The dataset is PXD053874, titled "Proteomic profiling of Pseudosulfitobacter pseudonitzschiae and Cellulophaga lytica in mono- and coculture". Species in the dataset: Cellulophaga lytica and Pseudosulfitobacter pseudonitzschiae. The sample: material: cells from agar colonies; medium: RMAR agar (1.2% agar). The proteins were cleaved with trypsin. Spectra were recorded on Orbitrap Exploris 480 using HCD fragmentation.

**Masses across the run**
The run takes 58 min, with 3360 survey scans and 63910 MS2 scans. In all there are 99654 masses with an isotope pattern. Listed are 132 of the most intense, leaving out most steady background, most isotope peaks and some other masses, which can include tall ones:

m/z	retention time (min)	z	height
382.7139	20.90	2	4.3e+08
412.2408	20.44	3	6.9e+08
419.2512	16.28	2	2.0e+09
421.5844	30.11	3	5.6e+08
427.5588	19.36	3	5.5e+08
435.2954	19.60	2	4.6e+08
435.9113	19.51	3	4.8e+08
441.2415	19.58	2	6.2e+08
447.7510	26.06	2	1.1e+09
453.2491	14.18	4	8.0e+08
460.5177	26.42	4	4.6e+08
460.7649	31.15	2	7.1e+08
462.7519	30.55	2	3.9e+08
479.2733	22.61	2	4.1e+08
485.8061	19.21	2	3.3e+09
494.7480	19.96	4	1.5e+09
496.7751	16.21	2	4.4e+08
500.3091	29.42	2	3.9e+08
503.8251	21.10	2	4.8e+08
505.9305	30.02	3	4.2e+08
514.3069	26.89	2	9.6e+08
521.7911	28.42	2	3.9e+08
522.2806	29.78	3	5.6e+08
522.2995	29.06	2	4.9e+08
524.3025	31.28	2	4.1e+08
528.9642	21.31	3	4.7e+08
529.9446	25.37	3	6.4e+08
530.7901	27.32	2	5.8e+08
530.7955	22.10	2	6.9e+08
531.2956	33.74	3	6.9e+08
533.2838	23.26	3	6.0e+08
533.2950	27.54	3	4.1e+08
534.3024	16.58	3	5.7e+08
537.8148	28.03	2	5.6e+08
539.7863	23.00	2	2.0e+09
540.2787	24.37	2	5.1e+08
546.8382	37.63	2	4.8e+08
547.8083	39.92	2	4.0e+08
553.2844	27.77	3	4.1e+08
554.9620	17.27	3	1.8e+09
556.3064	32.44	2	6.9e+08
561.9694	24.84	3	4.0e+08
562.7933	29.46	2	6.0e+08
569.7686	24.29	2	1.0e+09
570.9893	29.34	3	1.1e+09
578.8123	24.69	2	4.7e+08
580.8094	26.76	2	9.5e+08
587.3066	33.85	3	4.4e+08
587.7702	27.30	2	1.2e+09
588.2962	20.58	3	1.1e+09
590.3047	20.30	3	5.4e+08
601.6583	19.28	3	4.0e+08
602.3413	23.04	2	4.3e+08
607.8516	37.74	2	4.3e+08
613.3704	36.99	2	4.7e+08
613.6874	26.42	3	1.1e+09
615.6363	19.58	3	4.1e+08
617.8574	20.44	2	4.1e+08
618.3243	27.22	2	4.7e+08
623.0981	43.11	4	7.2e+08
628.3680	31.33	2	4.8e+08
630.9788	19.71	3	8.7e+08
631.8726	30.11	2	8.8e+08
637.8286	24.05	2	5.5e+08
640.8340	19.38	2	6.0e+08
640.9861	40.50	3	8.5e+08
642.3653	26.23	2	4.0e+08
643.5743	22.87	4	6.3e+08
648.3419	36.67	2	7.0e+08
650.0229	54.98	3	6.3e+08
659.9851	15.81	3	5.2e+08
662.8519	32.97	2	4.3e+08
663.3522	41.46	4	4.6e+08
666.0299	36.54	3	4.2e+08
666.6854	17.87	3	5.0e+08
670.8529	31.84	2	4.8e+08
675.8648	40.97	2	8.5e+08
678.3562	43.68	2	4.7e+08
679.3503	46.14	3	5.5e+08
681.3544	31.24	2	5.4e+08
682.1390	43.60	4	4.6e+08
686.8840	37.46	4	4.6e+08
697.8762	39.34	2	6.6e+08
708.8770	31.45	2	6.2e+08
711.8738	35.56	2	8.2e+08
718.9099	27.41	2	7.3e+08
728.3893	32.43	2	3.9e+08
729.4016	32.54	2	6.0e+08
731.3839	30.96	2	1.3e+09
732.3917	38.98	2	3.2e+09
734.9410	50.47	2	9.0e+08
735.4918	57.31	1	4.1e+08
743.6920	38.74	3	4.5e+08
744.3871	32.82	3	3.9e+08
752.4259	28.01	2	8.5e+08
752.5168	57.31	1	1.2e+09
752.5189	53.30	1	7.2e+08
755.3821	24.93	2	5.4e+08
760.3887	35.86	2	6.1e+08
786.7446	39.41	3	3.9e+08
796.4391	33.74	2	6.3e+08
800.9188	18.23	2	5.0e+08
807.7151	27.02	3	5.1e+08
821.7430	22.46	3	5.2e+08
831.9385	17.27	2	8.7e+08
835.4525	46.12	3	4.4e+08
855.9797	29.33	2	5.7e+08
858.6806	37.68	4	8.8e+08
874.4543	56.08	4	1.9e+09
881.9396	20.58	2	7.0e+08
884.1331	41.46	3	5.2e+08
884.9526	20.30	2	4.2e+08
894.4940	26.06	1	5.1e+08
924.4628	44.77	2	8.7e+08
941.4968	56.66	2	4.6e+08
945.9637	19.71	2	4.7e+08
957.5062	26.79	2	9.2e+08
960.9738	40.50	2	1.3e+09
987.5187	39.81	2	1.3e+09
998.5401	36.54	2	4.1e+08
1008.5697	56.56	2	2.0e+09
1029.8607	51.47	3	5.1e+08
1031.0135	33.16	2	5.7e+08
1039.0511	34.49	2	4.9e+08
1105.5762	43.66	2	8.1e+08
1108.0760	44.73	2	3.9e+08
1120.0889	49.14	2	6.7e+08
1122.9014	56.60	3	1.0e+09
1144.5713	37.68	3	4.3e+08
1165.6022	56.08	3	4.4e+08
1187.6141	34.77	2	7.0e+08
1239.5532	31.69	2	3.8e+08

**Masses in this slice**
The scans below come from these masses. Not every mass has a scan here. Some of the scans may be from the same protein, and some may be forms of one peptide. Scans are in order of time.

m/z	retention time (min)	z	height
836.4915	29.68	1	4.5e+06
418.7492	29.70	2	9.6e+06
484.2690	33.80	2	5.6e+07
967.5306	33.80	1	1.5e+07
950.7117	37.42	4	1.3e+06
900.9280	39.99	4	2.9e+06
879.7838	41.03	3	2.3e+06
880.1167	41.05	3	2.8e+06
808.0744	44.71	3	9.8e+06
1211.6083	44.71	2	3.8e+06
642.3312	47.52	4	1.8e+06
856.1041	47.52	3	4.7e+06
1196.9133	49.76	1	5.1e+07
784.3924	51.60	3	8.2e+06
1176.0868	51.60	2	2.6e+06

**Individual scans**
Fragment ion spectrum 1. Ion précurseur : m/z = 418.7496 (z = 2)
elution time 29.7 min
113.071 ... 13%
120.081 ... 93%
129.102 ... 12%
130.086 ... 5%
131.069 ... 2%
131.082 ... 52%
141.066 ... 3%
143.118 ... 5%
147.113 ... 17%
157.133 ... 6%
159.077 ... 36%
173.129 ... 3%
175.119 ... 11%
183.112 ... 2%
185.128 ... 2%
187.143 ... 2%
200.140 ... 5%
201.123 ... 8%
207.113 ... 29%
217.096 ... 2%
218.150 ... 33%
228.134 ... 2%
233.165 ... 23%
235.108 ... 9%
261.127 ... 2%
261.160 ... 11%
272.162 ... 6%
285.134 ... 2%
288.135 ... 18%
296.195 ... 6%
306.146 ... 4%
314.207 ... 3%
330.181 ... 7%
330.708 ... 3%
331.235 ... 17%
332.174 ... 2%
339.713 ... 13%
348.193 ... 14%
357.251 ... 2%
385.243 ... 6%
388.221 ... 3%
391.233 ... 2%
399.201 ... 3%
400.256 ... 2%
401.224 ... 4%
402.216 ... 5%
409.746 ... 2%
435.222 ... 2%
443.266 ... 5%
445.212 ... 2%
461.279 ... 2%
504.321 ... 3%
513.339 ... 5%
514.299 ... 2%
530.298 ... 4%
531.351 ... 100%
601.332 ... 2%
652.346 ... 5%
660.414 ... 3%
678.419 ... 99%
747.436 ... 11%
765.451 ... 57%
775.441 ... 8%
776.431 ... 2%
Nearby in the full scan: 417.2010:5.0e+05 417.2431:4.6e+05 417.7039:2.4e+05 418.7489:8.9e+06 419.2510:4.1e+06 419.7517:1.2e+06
Suggested sequence: ASFLSLAK - 0.99
From: Twin-arginine translocation pathway signal (Celly_1668, F0RAT6)
Labelled peaks: 120.081 imm. F | 129.102 y1-H2O | 130.086 y1-NH3 | 131.082 a2 | 141.066 b2-H2O | 147.113 y1 | 157.133 int(LA-CO) | 159.077 b2 | 185.128 int(LA) | 200.140 y2-H2O | 201.123 y2-NH3 | 207.113 int(SF-CO) | 217.096 int(SF-H2O) | 218.150 y2 | 233.165 int(FL-CO) | 235.108 int(SF) | 261.160 int(FL) | 272.162 int(SLA) | 288.135 b3-H2O | 306.146 b3 | 314.207 y3-NH3 | 330.181 int(SFL-H2O) | 330.708 y6-H2O^2 | 331.235 y3 | 339.713 y6^2 | 348.193 int(SFL) | 385.243 int(LSLA) | 400.256 y4-H2O | 409.746 precursor-H2O^2 | 435.222 int(SFLS) | 461.279 int(FLSL) | 513.339 y5-H2O | 531.351 y5 | 601.332 b6-H2O | 660.414 y6-H2O | 678.419 y6 | 747.436 y7-H2O | 765.451 y7

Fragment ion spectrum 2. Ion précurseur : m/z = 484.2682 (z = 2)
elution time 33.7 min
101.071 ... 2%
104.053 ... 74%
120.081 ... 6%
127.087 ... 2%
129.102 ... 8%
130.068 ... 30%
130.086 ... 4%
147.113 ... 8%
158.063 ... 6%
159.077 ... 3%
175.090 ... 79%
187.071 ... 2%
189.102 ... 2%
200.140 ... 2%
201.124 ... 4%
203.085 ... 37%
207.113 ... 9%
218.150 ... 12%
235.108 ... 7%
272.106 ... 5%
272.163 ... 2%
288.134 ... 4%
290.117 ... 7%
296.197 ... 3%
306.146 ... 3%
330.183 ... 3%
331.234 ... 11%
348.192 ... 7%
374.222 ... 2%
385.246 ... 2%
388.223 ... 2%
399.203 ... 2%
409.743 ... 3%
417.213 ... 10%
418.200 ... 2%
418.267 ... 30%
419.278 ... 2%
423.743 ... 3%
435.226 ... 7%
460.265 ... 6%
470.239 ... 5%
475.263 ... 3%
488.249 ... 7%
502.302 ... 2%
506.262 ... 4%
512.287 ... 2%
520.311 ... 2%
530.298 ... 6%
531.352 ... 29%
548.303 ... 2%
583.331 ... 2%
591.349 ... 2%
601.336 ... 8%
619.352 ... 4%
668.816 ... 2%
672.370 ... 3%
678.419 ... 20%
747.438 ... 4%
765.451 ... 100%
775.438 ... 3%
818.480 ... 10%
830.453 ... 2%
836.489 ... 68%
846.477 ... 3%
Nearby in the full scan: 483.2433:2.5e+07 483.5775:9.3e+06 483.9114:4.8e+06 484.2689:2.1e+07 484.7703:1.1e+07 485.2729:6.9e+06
Relative to scan 1, this peptide measures about 131.04 Da heavier. Shared peaks include that scan's y1, y2, y3, y5, y6 and y7. Shifted by that mass: that scan's b2 to 290.117 (b3 here).
Suggested sequence: MASFLSLAK - 0.99
From: Twin-arginine translocation pathway signal (Celly_1668, F0RAT6)
Labelled peaks: 104.053 imm. M | 120.081 imm. F | 129.102 y1-H2O | 130.086 y1-NH3 | 147.113 y1 | 159.077 int(AS) | 175.090 a2 | 200.140 y2-H2O | 201.124 y2-NH3 | 203.085 b2 | 207.113 int(SF-CO) | 218.150 y2 | 235.108 int(SF) | 272.106 b3-H2O | 272.163 int(SLA) | 288.134 int(ASF-H2O) | 290.117 b3 | 306.146 int(ASF) | 330.183 int(SFL-H2O) | 331.234 y3 | 348.192 int(SFL) | 374.222 y7-H2O^2 | 385.246 int(LSLA) | 409.743 y8-H2O^2 | 418.267 y4 | 435.226 int(SFLS) | 475.263 precursor-H2O^2 | 531.352 y5 | 678.419 y6 | 747.438 y7-H2O | 765.451 y7 | 818.480 y8-H2O | 836.489 y8

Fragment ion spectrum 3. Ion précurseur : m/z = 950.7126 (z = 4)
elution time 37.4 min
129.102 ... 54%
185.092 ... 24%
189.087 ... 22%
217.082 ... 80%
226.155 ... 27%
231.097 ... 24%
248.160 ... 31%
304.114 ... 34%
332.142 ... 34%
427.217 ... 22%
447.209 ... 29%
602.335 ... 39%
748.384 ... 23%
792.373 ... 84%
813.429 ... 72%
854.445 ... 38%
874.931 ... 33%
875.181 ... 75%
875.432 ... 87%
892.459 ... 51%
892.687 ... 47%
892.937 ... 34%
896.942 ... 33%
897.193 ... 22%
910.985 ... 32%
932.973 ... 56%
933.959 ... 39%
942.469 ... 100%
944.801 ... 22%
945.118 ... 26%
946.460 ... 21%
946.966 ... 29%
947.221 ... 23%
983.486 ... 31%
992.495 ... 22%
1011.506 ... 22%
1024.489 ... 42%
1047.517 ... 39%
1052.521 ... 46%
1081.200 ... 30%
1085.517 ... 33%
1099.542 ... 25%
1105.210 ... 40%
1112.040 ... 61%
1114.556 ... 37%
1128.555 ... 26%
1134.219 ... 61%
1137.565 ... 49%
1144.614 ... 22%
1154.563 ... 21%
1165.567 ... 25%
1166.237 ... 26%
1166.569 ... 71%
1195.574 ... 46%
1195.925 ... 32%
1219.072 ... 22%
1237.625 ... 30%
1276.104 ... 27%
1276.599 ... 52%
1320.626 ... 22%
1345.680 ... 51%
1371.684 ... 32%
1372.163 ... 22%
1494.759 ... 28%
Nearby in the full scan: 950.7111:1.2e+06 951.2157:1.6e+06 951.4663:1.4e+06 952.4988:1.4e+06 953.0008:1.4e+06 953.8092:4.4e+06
Suggested sequence: TDSPSASEANVHMFVDQYINVSNTEEEKALFKAK - 0.60
From: Twin-arginine translocation pathway signal (Celly_1668, F0RAT6), if the peptide is right
Labelled peaks: 129.102 y1-H2O | 189.087 a2 | 217.082 b2 | 304.114 b3 | 854.445 y15^2 | 874.931 y31^4 | 875.181 y31^4 isotope | 875.432 y31^4 2nd isotope | 910.985 y16^2 | 946.460 precursor-NH3^4 | 1081.200 y28^3 | 1166.237 y31^3 | 1166.569 y31^3 isotope | 1494.759 y13

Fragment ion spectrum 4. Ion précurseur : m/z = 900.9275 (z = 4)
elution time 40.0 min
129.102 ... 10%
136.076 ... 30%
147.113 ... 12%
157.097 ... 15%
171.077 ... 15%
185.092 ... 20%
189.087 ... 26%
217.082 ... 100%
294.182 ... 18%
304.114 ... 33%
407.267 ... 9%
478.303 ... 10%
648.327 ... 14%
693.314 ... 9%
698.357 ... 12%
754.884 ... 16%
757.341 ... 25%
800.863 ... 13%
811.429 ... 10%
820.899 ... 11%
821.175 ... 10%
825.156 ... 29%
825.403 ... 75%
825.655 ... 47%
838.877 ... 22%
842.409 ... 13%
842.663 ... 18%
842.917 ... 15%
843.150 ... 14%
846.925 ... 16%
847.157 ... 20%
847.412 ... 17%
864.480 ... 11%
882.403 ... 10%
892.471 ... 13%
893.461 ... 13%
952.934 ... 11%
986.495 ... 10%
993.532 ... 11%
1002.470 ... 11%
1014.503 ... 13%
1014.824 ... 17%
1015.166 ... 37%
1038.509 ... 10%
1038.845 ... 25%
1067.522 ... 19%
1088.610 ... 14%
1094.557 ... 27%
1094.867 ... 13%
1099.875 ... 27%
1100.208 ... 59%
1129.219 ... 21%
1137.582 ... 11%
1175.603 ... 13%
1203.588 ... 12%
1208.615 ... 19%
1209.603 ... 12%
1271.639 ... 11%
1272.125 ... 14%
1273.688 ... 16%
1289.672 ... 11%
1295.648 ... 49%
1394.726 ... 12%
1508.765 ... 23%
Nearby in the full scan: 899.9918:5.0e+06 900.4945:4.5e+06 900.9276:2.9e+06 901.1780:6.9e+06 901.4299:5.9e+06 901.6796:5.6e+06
Suggested sequence: TDSPSASEANVHMFVDQYINVSNTEEEKALFK - 0.99
From: Twin-arginine translocation pathway signal (Celly_1668, F0RAT6)
Labelled peaks: 129.102 y1-H2O | 136.076 imm. Y | 147.113 y1 | 157.097 int(SP-CO) | 185.092 int(SP) | 189.087 a2 | 217.082 b2 | 294.182 y2 | 304.114 b3 | 407.267 y3 | 478.303 y4 | 648.327 y11^2 | 754.884 y13^2 | 811.429 y14^2 | 825.156 y29^4 | 825.403 y29^4 isotope | 825.655 y29^4 2nd isotope | 864.480 y7 | 993.532 y8 | 1014.503 y17^2 | 1014.824 y26^3 | 1015.166 y26^3 isotope | 1038.509 y27^3 | 1038.845 y27^3 isotope | 1067.522 y28^3 | 1099.875 y29^3 | 1100.208 y29^3 isotope | 1137.582 y19^2 | 1208.615 y10 | 1271.639 y21^2 | 1295.648 y11 | 1394.726 y12 | 1508.765 y13

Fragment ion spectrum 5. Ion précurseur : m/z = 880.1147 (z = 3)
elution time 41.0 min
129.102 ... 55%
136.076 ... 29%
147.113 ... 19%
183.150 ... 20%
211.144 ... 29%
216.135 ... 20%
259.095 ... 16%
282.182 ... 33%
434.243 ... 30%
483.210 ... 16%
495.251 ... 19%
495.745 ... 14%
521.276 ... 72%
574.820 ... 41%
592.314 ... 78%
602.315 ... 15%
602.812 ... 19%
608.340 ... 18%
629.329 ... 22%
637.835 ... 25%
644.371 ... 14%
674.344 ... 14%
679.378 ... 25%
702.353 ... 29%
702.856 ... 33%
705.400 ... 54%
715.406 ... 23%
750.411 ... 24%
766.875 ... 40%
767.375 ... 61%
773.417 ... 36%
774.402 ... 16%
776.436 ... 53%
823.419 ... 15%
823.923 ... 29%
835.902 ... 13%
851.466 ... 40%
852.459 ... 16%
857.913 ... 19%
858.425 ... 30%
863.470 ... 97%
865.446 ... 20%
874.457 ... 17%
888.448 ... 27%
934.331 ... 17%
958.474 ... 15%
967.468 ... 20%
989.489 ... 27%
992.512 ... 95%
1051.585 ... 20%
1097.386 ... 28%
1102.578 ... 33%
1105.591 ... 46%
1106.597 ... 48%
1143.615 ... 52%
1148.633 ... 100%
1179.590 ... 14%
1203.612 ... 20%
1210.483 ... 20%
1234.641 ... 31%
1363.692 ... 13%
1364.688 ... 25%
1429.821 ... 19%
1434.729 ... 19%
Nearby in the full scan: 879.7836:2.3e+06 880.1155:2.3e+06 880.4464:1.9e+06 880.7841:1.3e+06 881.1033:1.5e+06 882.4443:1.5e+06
Suggested sequence: SKSGKDAVTDITAEELESALASC[+71.0371]LK at M+1 - 0.90
From: Twin-arginine translocation pathway signal (Celly_1668, F0RAT6)
Labelled peaks: 129.102 y1-H2O | 147.113 y1 | 216.135 b2 | 259.095 int(EE) | 434.243 y3 | 495.251 b10^2 | 521.276 y4 | 592.314 y5 | 602.315 b12^2 | 602.812 b12^2 isotope | 629.329 b13-NH3^2 | 637.835 b13^2 | 674.344 b7 | 702.353 b14^2 | 702.856 b14^2 isotope | 705.400 y6 | 766.875 b15^2 | 767.375 b15^2 isotope | 773.417 b8 | 776.436 y7 | 823.419 b16^2 | 823.923 b16^2 isotope | 863.470 y8 | 874.457 b9 | 958.474 b19-NH3^2 | 989.489 b10 | 992.512 y9 | 1102.578 b11 | 1105.591 y10 | 1106.597 y10 isotope | 1203.612 b12 | 1234.641 y11 | 1363.692 y12 | 1364.688 y12 isotope | 1434.729 y13

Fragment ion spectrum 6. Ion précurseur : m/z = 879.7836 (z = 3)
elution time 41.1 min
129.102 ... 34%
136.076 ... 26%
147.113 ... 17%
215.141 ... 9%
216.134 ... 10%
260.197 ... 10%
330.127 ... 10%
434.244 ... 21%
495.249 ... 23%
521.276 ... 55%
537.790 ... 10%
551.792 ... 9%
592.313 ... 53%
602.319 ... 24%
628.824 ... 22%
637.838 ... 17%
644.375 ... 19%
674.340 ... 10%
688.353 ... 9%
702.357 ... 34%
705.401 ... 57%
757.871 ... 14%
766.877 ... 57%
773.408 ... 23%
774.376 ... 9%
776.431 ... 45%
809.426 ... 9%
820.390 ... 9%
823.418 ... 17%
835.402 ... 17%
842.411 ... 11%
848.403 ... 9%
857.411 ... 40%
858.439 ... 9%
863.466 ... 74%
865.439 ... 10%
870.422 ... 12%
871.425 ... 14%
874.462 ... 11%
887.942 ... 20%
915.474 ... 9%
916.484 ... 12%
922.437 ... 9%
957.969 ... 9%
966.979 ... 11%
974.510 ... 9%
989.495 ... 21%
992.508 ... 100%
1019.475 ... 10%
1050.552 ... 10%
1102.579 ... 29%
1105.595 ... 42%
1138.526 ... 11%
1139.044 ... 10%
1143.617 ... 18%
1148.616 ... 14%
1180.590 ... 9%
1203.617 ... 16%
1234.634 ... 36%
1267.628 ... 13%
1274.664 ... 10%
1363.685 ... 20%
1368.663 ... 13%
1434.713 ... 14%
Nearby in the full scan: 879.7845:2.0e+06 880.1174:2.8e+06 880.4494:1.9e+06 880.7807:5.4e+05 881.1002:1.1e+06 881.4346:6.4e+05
Suggested sequence: SKSGKDAVTDITAEELESALASC[+71.0371]LK - 0.90
From: Twin-arginine translocation pathway signal (Celly_1668, F0RAT6)
Labelled peaks: 129.102 y1-H2O | 147.113 y1 | 215.141 int(IT) | 216.134 b2 | 260.197 y2 | 330.127 int(AEE) | 434.244 y3 | 495.249 b10^2 | 521.276 y4 | 551.792 b11^2 | 592.313 y5 | 602.319 b12^2 | 628.824 b13-H2O^2 | 637.838 b13^2 | 674.340 b7 | 702.357 b14^2 | 705.401 y6 | 757.871 b15-H2O^2 | 766.877 b15^2 | 773.408 b8 | 776.431 y7 | 823.418 b16^2 | 863.466 y8 | 874.462 b9 | 887.942 b17^2 | 957.969 b19-H2O^2 | 966.979 b19^2 | 974.510 y9-H2O | 989.495 b10 | 992.508 y9 | 1102.579 b11 | 1105.595 y10 | 1203.617 b12 | 1234.634 y11 | 1274.664 b13 | 1363.685 y12 | 1434.713 y13

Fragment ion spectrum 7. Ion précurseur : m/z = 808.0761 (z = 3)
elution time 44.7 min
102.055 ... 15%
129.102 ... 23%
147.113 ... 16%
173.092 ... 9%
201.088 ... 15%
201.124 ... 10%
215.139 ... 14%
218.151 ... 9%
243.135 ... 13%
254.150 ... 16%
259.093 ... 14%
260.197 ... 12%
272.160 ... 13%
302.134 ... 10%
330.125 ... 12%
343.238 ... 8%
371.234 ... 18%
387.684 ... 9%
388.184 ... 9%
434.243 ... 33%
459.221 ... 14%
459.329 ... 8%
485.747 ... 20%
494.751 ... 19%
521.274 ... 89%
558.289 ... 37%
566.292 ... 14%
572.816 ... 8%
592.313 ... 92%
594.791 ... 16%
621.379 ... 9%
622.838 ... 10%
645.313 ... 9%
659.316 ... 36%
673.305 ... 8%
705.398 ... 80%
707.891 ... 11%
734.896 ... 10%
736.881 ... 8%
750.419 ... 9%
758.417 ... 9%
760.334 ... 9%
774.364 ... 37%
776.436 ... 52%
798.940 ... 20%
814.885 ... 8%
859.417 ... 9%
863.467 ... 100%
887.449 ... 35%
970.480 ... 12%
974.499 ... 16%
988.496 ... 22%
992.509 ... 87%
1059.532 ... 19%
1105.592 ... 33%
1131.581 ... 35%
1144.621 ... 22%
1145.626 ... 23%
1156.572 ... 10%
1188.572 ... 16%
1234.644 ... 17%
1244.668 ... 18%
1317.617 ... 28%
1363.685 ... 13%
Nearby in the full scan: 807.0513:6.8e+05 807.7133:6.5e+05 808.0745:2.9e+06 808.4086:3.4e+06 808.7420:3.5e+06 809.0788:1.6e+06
Relative to scan 6, the neutral mass is about 215.12 Da lighter. Recurring here: that scan's y5, y6, y7, y8, y9, y10, y11 and y12. Shifted by that mass, divided by the ion's charge: that scan's b7 to 459.221 (b5 here), b8 to 558.289 (b6 here), b10 to 774.364 (b8 here), b10^2 to 387.684 (b8^2 here), b11 to 887.449 (b9 here).
Suggested sequence: SGKDAVTDITAEELESALASC[+71.0371]LK - 0.90
From: Twin-arginine translocation pathway signal (Celly_1668, F0RAT6)
Labelled peaks: 102.055 imm. E | 129.102 y1-H2O | 147.113 y1 | 173.092 int(TA) | 201.088 int(AE) | 201.124 int(VT) | 215.139 int(IT) | 243.135 int(EL) | 254.150 int(AVT-H2O) | 259.093 int(EE) | 260.197 y2 | 272.160 int(AVT) | 302.134 int(TAE) | 387.684 b8^2 | 388.184 b4 | 434.243 y3 | 459.221 b5 | 485.747 b10-H2O^2 | 494.751 b10^2 | 521.274 y4 | 558.289 b6 | 592.313 y5 | 594.791 b12^2 | 659.316 b13^2 | 705.398 y6 | 758.417 y7-H2O | 774.364 b8 | 776.436 y7 | 814.885 b16-H2O^2 | 859.417 b17^2 | 863.467 y8 | 887.449 b9 | 970.480 b10-H2O | 974.499 y9-H2O | 988.496 b10 | 992.509 y9 | 1059.532 b11 | 1105.592 y10 | 1188.572 b12 | 1234.644 y11 | 1317.617 b13 | 1363.685 y12

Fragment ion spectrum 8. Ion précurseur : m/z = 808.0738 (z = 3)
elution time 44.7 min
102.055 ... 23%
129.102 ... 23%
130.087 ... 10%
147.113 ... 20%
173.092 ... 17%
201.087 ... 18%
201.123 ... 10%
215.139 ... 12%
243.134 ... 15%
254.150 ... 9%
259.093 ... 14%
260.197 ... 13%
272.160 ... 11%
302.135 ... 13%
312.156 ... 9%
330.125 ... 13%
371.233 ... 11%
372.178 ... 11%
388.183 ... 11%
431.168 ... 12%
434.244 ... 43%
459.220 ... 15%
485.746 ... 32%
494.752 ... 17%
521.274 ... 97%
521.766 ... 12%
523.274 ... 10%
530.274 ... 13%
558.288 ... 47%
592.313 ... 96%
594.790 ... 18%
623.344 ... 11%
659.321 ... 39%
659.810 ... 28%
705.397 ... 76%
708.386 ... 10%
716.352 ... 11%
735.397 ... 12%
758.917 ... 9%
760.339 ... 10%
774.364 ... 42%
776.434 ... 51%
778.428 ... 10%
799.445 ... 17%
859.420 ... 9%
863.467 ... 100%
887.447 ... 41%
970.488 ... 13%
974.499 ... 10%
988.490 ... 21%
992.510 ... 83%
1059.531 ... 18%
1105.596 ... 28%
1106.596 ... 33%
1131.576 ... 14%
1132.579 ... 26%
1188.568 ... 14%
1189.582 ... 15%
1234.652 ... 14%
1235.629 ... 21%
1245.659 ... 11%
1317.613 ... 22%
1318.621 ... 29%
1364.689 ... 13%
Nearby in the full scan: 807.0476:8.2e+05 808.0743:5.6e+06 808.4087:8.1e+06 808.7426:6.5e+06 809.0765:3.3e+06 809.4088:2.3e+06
The same precursor as scan 7 and at about the same time. Recurring here: that scan's y3, y4, y5, y6, y7, y8, y9 and y10.
Suggested sequence: SGKDAVTDITAEELESALASC[+71.0371]LK - 0.90
From: Twin-arginine translocation pathway signal (Celly_1668, F0RAT6)
Labelled peaks: 102.055 imm. E | 129.102 y1-H2O | 130.087 y1-NH3 | 147.113 y1 | 173.092 int(TA) | 201.087 int(AE) | 201.123 int(VT) | 215.139 int(IT) | 243.134 int(EL) | 254.150 int(AVT-H2O) | 259.093 int(EE) | 260.197 y2 | 272.160 int(AVT) | 302.135 int(TAE) | 372.178 int(EEL) | 388.183 b4 | 434.244 y3 | 459.220 b5 | 485.746 b10-H2O^2 | 494.752 b10^2 | 521.274 y4 | 530.274 b11^2 | 558.288 b6 | 592.313 y5 | 594.790 b12^2 | 705.397 y6 | 774.364 b8 | 776.434 y7 | 863.467 y8 | 887.447 b9 | 970.488 b10-H2O | 974.499 y9-H2O | 988.490 b10 | 992.510 y9 | 1059.531 b11 | 1105.596 y10 | 1106.596 y10 isotope | 1188.568 b12 | 1317.613 b13 | 1318.621 b13 isotope

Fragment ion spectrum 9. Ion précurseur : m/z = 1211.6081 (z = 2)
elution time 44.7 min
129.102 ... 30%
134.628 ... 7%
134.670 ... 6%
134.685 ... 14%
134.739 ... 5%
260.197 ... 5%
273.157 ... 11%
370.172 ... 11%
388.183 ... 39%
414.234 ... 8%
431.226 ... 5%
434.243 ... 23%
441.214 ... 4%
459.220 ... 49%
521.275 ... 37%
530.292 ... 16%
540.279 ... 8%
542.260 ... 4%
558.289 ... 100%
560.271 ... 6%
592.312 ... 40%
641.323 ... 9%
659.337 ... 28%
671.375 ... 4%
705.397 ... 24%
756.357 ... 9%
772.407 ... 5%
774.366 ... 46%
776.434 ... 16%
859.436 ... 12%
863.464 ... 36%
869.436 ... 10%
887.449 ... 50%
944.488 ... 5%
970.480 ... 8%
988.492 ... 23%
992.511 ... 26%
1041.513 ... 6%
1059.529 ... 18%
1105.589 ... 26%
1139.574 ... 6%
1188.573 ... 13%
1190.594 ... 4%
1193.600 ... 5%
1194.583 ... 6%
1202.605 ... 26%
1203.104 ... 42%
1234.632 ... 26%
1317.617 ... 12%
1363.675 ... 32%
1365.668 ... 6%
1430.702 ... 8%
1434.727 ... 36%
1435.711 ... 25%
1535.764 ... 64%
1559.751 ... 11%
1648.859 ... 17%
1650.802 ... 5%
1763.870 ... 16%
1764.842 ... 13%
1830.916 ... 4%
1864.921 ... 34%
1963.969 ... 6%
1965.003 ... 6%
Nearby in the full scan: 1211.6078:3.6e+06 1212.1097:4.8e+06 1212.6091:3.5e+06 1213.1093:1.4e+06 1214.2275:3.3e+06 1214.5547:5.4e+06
Same neutral mass as scan 8, in a different charge state and at about the same time. Shared peaks include that scan's y3, y4, y5, y6, y7, y8, y9 and y10.
Suggested sequence: SGKDAVTDITAEELESALASC[+71.0371]LK - 0.90
From: Twin-arginine translocation pathway signal (Celly_1668, F0RAT6)
Labelled peaks: 129.102 y1-H2O | 260.197 y2 | 273.157 b3 | 370.172 b4-H2O | 388.183 b4 | 414.234 int(KDAV) | 431.226 a5 | 434.243 y3 | 441.214 b5-H2O | 459.220 b5 | 521.275 y4 | 530.292 a6 | 540.279 b6-H2O | 558.289 b6 | 592.312 y5 | 641.323 b7-H2O | 659.337 b7 | 705.397 y6 | 756.357 b8-H2O | 774.366 b8 | 776.434 y7 | 863.464 y8 | 869.436 b9-H2O | 887.449 b9 | 970.480 b10-H2O | 988.492 b10 | 992.511 y9 | 1041.513 b11-H2O | 1059.529 b11 | 1105.589 y10 | 1139.574 y21^2 | 1188.573 b12 | 1202.605 precursor-H2O^2 | 1203.104 precursor-NH3^2 | 1234.632 y11 | 1317.617 b13 | 1363.675 y12 | 1430.702 b14 | 1434.727 y13 | 1535.764 y14 | 1559.751 b15 | 1648.859 y15 | 1763.870 y16 | 1830.916 b18 | 1864.921 y17 | 1963.969 y18

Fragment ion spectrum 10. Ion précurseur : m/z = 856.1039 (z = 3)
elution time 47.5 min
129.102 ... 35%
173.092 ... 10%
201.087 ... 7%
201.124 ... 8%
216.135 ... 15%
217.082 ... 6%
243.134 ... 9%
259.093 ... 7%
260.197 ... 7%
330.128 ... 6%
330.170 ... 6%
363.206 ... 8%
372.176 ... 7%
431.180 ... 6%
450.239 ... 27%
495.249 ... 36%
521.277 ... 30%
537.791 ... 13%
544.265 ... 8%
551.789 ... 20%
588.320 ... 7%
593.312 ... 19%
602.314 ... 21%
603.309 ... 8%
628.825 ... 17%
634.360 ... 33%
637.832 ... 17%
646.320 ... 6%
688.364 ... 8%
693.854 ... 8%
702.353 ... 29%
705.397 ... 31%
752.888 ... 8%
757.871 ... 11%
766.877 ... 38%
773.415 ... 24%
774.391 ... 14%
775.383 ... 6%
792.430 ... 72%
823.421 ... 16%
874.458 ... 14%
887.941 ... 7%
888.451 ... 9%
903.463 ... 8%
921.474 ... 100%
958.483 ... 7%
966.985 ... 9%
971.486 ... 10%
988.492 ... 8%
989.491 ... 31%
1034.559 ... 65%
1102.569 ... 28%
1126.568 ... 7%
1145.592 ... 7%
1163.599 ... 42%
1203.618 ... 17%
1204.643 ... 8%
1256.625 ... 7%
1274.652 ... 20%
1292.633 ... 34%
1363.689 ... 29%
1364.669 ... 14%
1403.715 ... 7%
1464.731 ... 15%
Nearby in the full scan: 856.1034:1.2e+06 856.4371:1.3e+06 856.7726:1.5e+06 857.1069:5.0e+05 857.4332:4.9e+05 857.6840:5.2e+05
Relative to scan 6, this peptide measures about 71.04 Da lighter. The peaks in common include scan 6's b13, b13^2, b14^2, b15^2, b16^2, b17^2, b19^2 and y2. Moved by the same mass: scan 6's b7 to 603.309 (b6 here), y3 to 363.206, y4 to 450.239, y5 to 521.277, y6 to 634.360.
Suggested sequence: SKSGKDAVTDITAEELESALASCLK - 0.90
From: Twin-arginine translocation pathway signal (Celly_1668, F0RAT6)
Labelled peaks: 129.102 y1-H2O | 173.092 int(TA) | 201.087 int(AE) | 201.124 int(VT) | 216.135 b2 | 217.082 int(TD) | 243.134 int(EL) | 259.093 int(EE) | 260.197 y2 | 330.128 int(AEE) | 363.206 y3 | 372.176 int(EEL) | 431.180 int(TAEE) | 450.239 y4 | 495.249 b10^2 | 521.277 y5 | 551.789 b11^2 | 593.312 b12-H2O^2 | 602.314 b12^2 | 603.309 b6 | 628.825 b13-H2O^2 | 634.360 y6 | 637.832 b13^2 | 688.364 y7-NH3 | 702.353 b14^2 | 705.397 y7 | 757.871 b15-H2O^2 | 766.877 b15^2 | 773.415 b8 | 792.430 y8 | 823.421 b16^2 | 874.458 b9 | 887.941 b17^2 | 888.451 y17-H2O^2 | 903.463 y9-H2O | 921.474 y9 | 966.985 b19^2 | 971.486 b10-H2O | 989.491 b10 | 1034.559 y10 | 1102.569 b11 | 1145.592 y11-H2O | 1163.599 y11 | 1203.618 b12 | 1274.652 b13 | 1292.633 y12 | 1363.689 y13 | 1403.715 b14 | 1464.731 y14

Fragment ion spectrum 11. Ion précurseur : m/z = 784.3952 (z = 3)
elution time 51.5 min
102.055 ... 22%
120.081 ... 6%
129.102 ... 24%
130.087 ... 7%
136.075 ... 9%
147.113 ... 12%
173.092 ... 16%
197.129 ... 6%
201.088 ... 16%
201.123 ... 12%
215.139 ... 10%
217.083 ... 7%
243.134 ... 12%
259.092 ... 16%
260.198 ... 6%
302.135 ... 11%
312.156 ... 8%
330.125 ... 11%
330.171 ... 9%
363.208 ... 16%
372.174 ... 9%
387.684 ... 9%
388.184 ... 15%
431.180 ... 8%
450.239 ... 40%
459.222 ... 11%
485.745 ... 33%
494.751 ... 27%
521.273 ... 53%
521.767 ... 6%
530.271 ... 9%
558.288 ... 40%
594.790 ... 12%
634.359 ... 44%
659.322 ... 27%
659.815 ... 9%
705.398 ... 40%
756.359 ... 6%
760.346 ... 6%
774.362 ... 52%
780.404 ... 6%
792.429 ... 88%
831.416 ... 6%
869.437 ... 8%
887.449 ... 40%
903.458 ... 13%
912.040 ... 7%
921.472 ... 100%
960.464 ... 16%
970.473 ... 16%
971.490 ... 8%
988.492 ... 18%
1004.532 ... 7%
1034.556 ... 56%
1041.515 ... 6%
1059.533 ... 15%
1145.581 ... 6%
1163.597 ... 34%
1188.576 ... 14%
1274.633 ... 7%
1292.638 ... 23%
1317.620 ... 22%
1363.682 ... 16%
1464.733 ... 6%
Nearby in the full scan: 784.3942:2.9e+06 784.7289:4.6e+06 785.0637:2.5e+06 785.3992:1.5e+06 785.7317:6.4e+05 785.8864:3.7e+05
Compared with scan 8, this peptide measures about 71.04 Da lighter. Shared peaks include that scan's b10^2, b11, b11^2, b12, b12^2, b13, y1 and y2. Moved by the same mass: scan 8's y3 to 363.208, y4 to 450.239, y5 to 521.273, y6 to 634.359, y7 to 705.398.
Suggested sequence: SGKDAVTDITAEELESALASCLK - 0.90
From: Twin-arginine translocation pathway signal (Celly_1668, F0RAT6)
Labelled peaks: 102.055 imm. E | 129.102 y1-H2O | 130.087 y1-NH3 | 147.113 y1 | 173.092 int(TA) | 197.129 int(IT-H2O) | 201.088 int(AE) | 201.123 int(VT) | 215.139 int(IT) | 217.083 int(TD) | 243.134 int(EL) | 259.092 int(EE) | 260.198 y2 | 302.135 int(TAE) | 330.171 b7^2 | 363.208 y3 | 372.174 int(EEL) | 387.684 b8^2 | 388.184 b4 | 431.180 int(TAEE) | 450.239 y4 | 459.222 b5 | 485.745 b10-H2O^2 | 494.751 b10^2 | 521.273 y5 | 530.271 b11^2 | 558.288 b6 | 594.790 b12^2 | 634.359 y6 | 705.398 y7 | 756.359 b8-H2O | 774.362 b8 | 780.404 y15-H2O^2 | 792.429 y8 | 869.437 b9-H2O | 887.449 b9 | 903.458 y9-H2O | 921.472 y9 | 970.473 b10-H2O | 988.492 b10 | 1034.556 y10 | 1041.515 b11-H2O | 1059.533 b11 | 1145.581 y11-H2O | 1163.597 y11 | 1188.576 b12 | 1274.633 y12-H2O | 1292.638 y12 | 1317.620 b13 | 1363.682 y13 | 1464.733 y14

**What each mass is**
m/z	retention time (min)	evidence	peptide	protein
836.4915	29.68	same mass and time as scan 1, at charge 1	ASFLSLAK	Twin-arginine translocation pathway signal (F0RAT6)
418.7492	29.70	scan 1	ASFLSLAK	Twin-arginine translocation pathway signal (F0RAT6)
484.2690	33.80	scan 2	MASFLSLAK	Twin-arginine translocation pathway signal (F0RAT6)
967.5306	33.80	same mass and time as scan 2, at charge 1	MASFLSLAK	Twin-arginine translocation pathway signal (F0RAT6)
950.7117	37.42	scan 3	TDSPSASEANVHMFVDQYINVSNTEEEKALFKAK (uncertain)	Twin-arginine translocation pathway signal (F0RAT6), if the peptide is right
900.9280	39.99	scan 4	TDSPSASEANVHMFVDQYINVSNTEEEKALFK	Twin-arginine translocation pathway signal (F0RAT6)
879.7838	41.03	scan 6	SKSGKDAVTDITAEELESALASC[+71.0371]LK	Twin-arginine translocation pathway signal (F0RAT6)
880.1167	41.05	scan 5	SKSGKDAVTDITAEELESALASC[+71.0371]LK at M+1	Twin-arginine translocation pathway signal (F0RAT6)
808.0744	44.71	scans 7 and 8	SGKDAVTDITAEELESALASC[+71.0371]LK	Twin-arginine translocation pathway signal (F0RAT6)
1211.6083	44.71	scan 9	SGKDAVTDITAEELESALASC[+71.0371]LK	Twin-arginine translocation pathway signal (F0RAT6)
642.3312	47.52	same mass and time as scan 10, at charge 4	SKSGKDAVTDITAEELESALASCLK	Twin-arginine translocation pathway signal (F0RAT6)
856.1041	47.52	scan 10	SKSGKDAVTDITAEELESALASCLK	Twin-arginine translocation pathway signal (F0RAT6)
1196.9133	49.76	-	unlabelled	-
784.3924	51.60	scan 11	SGKDAVTDITAEELESALASCLK	Twin-arginine translocation pathway signal (F0RAT6)
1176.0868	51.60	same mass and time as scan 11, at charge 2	SGKDAVTDITAEELESALASCLK	Twin-arginine translocation pathway signal (F0RAT6)

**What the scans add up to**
- Scans 1, 2, 4, 5, 6, 7, 8, 9, 10 and 11: 5 peptides of Twin-arginine translocation pathway signal (Celly_1668, F0RAT6). These scans cover residues 62-93 and 96-129 of its 215 residues. Scan 3 may belong here too.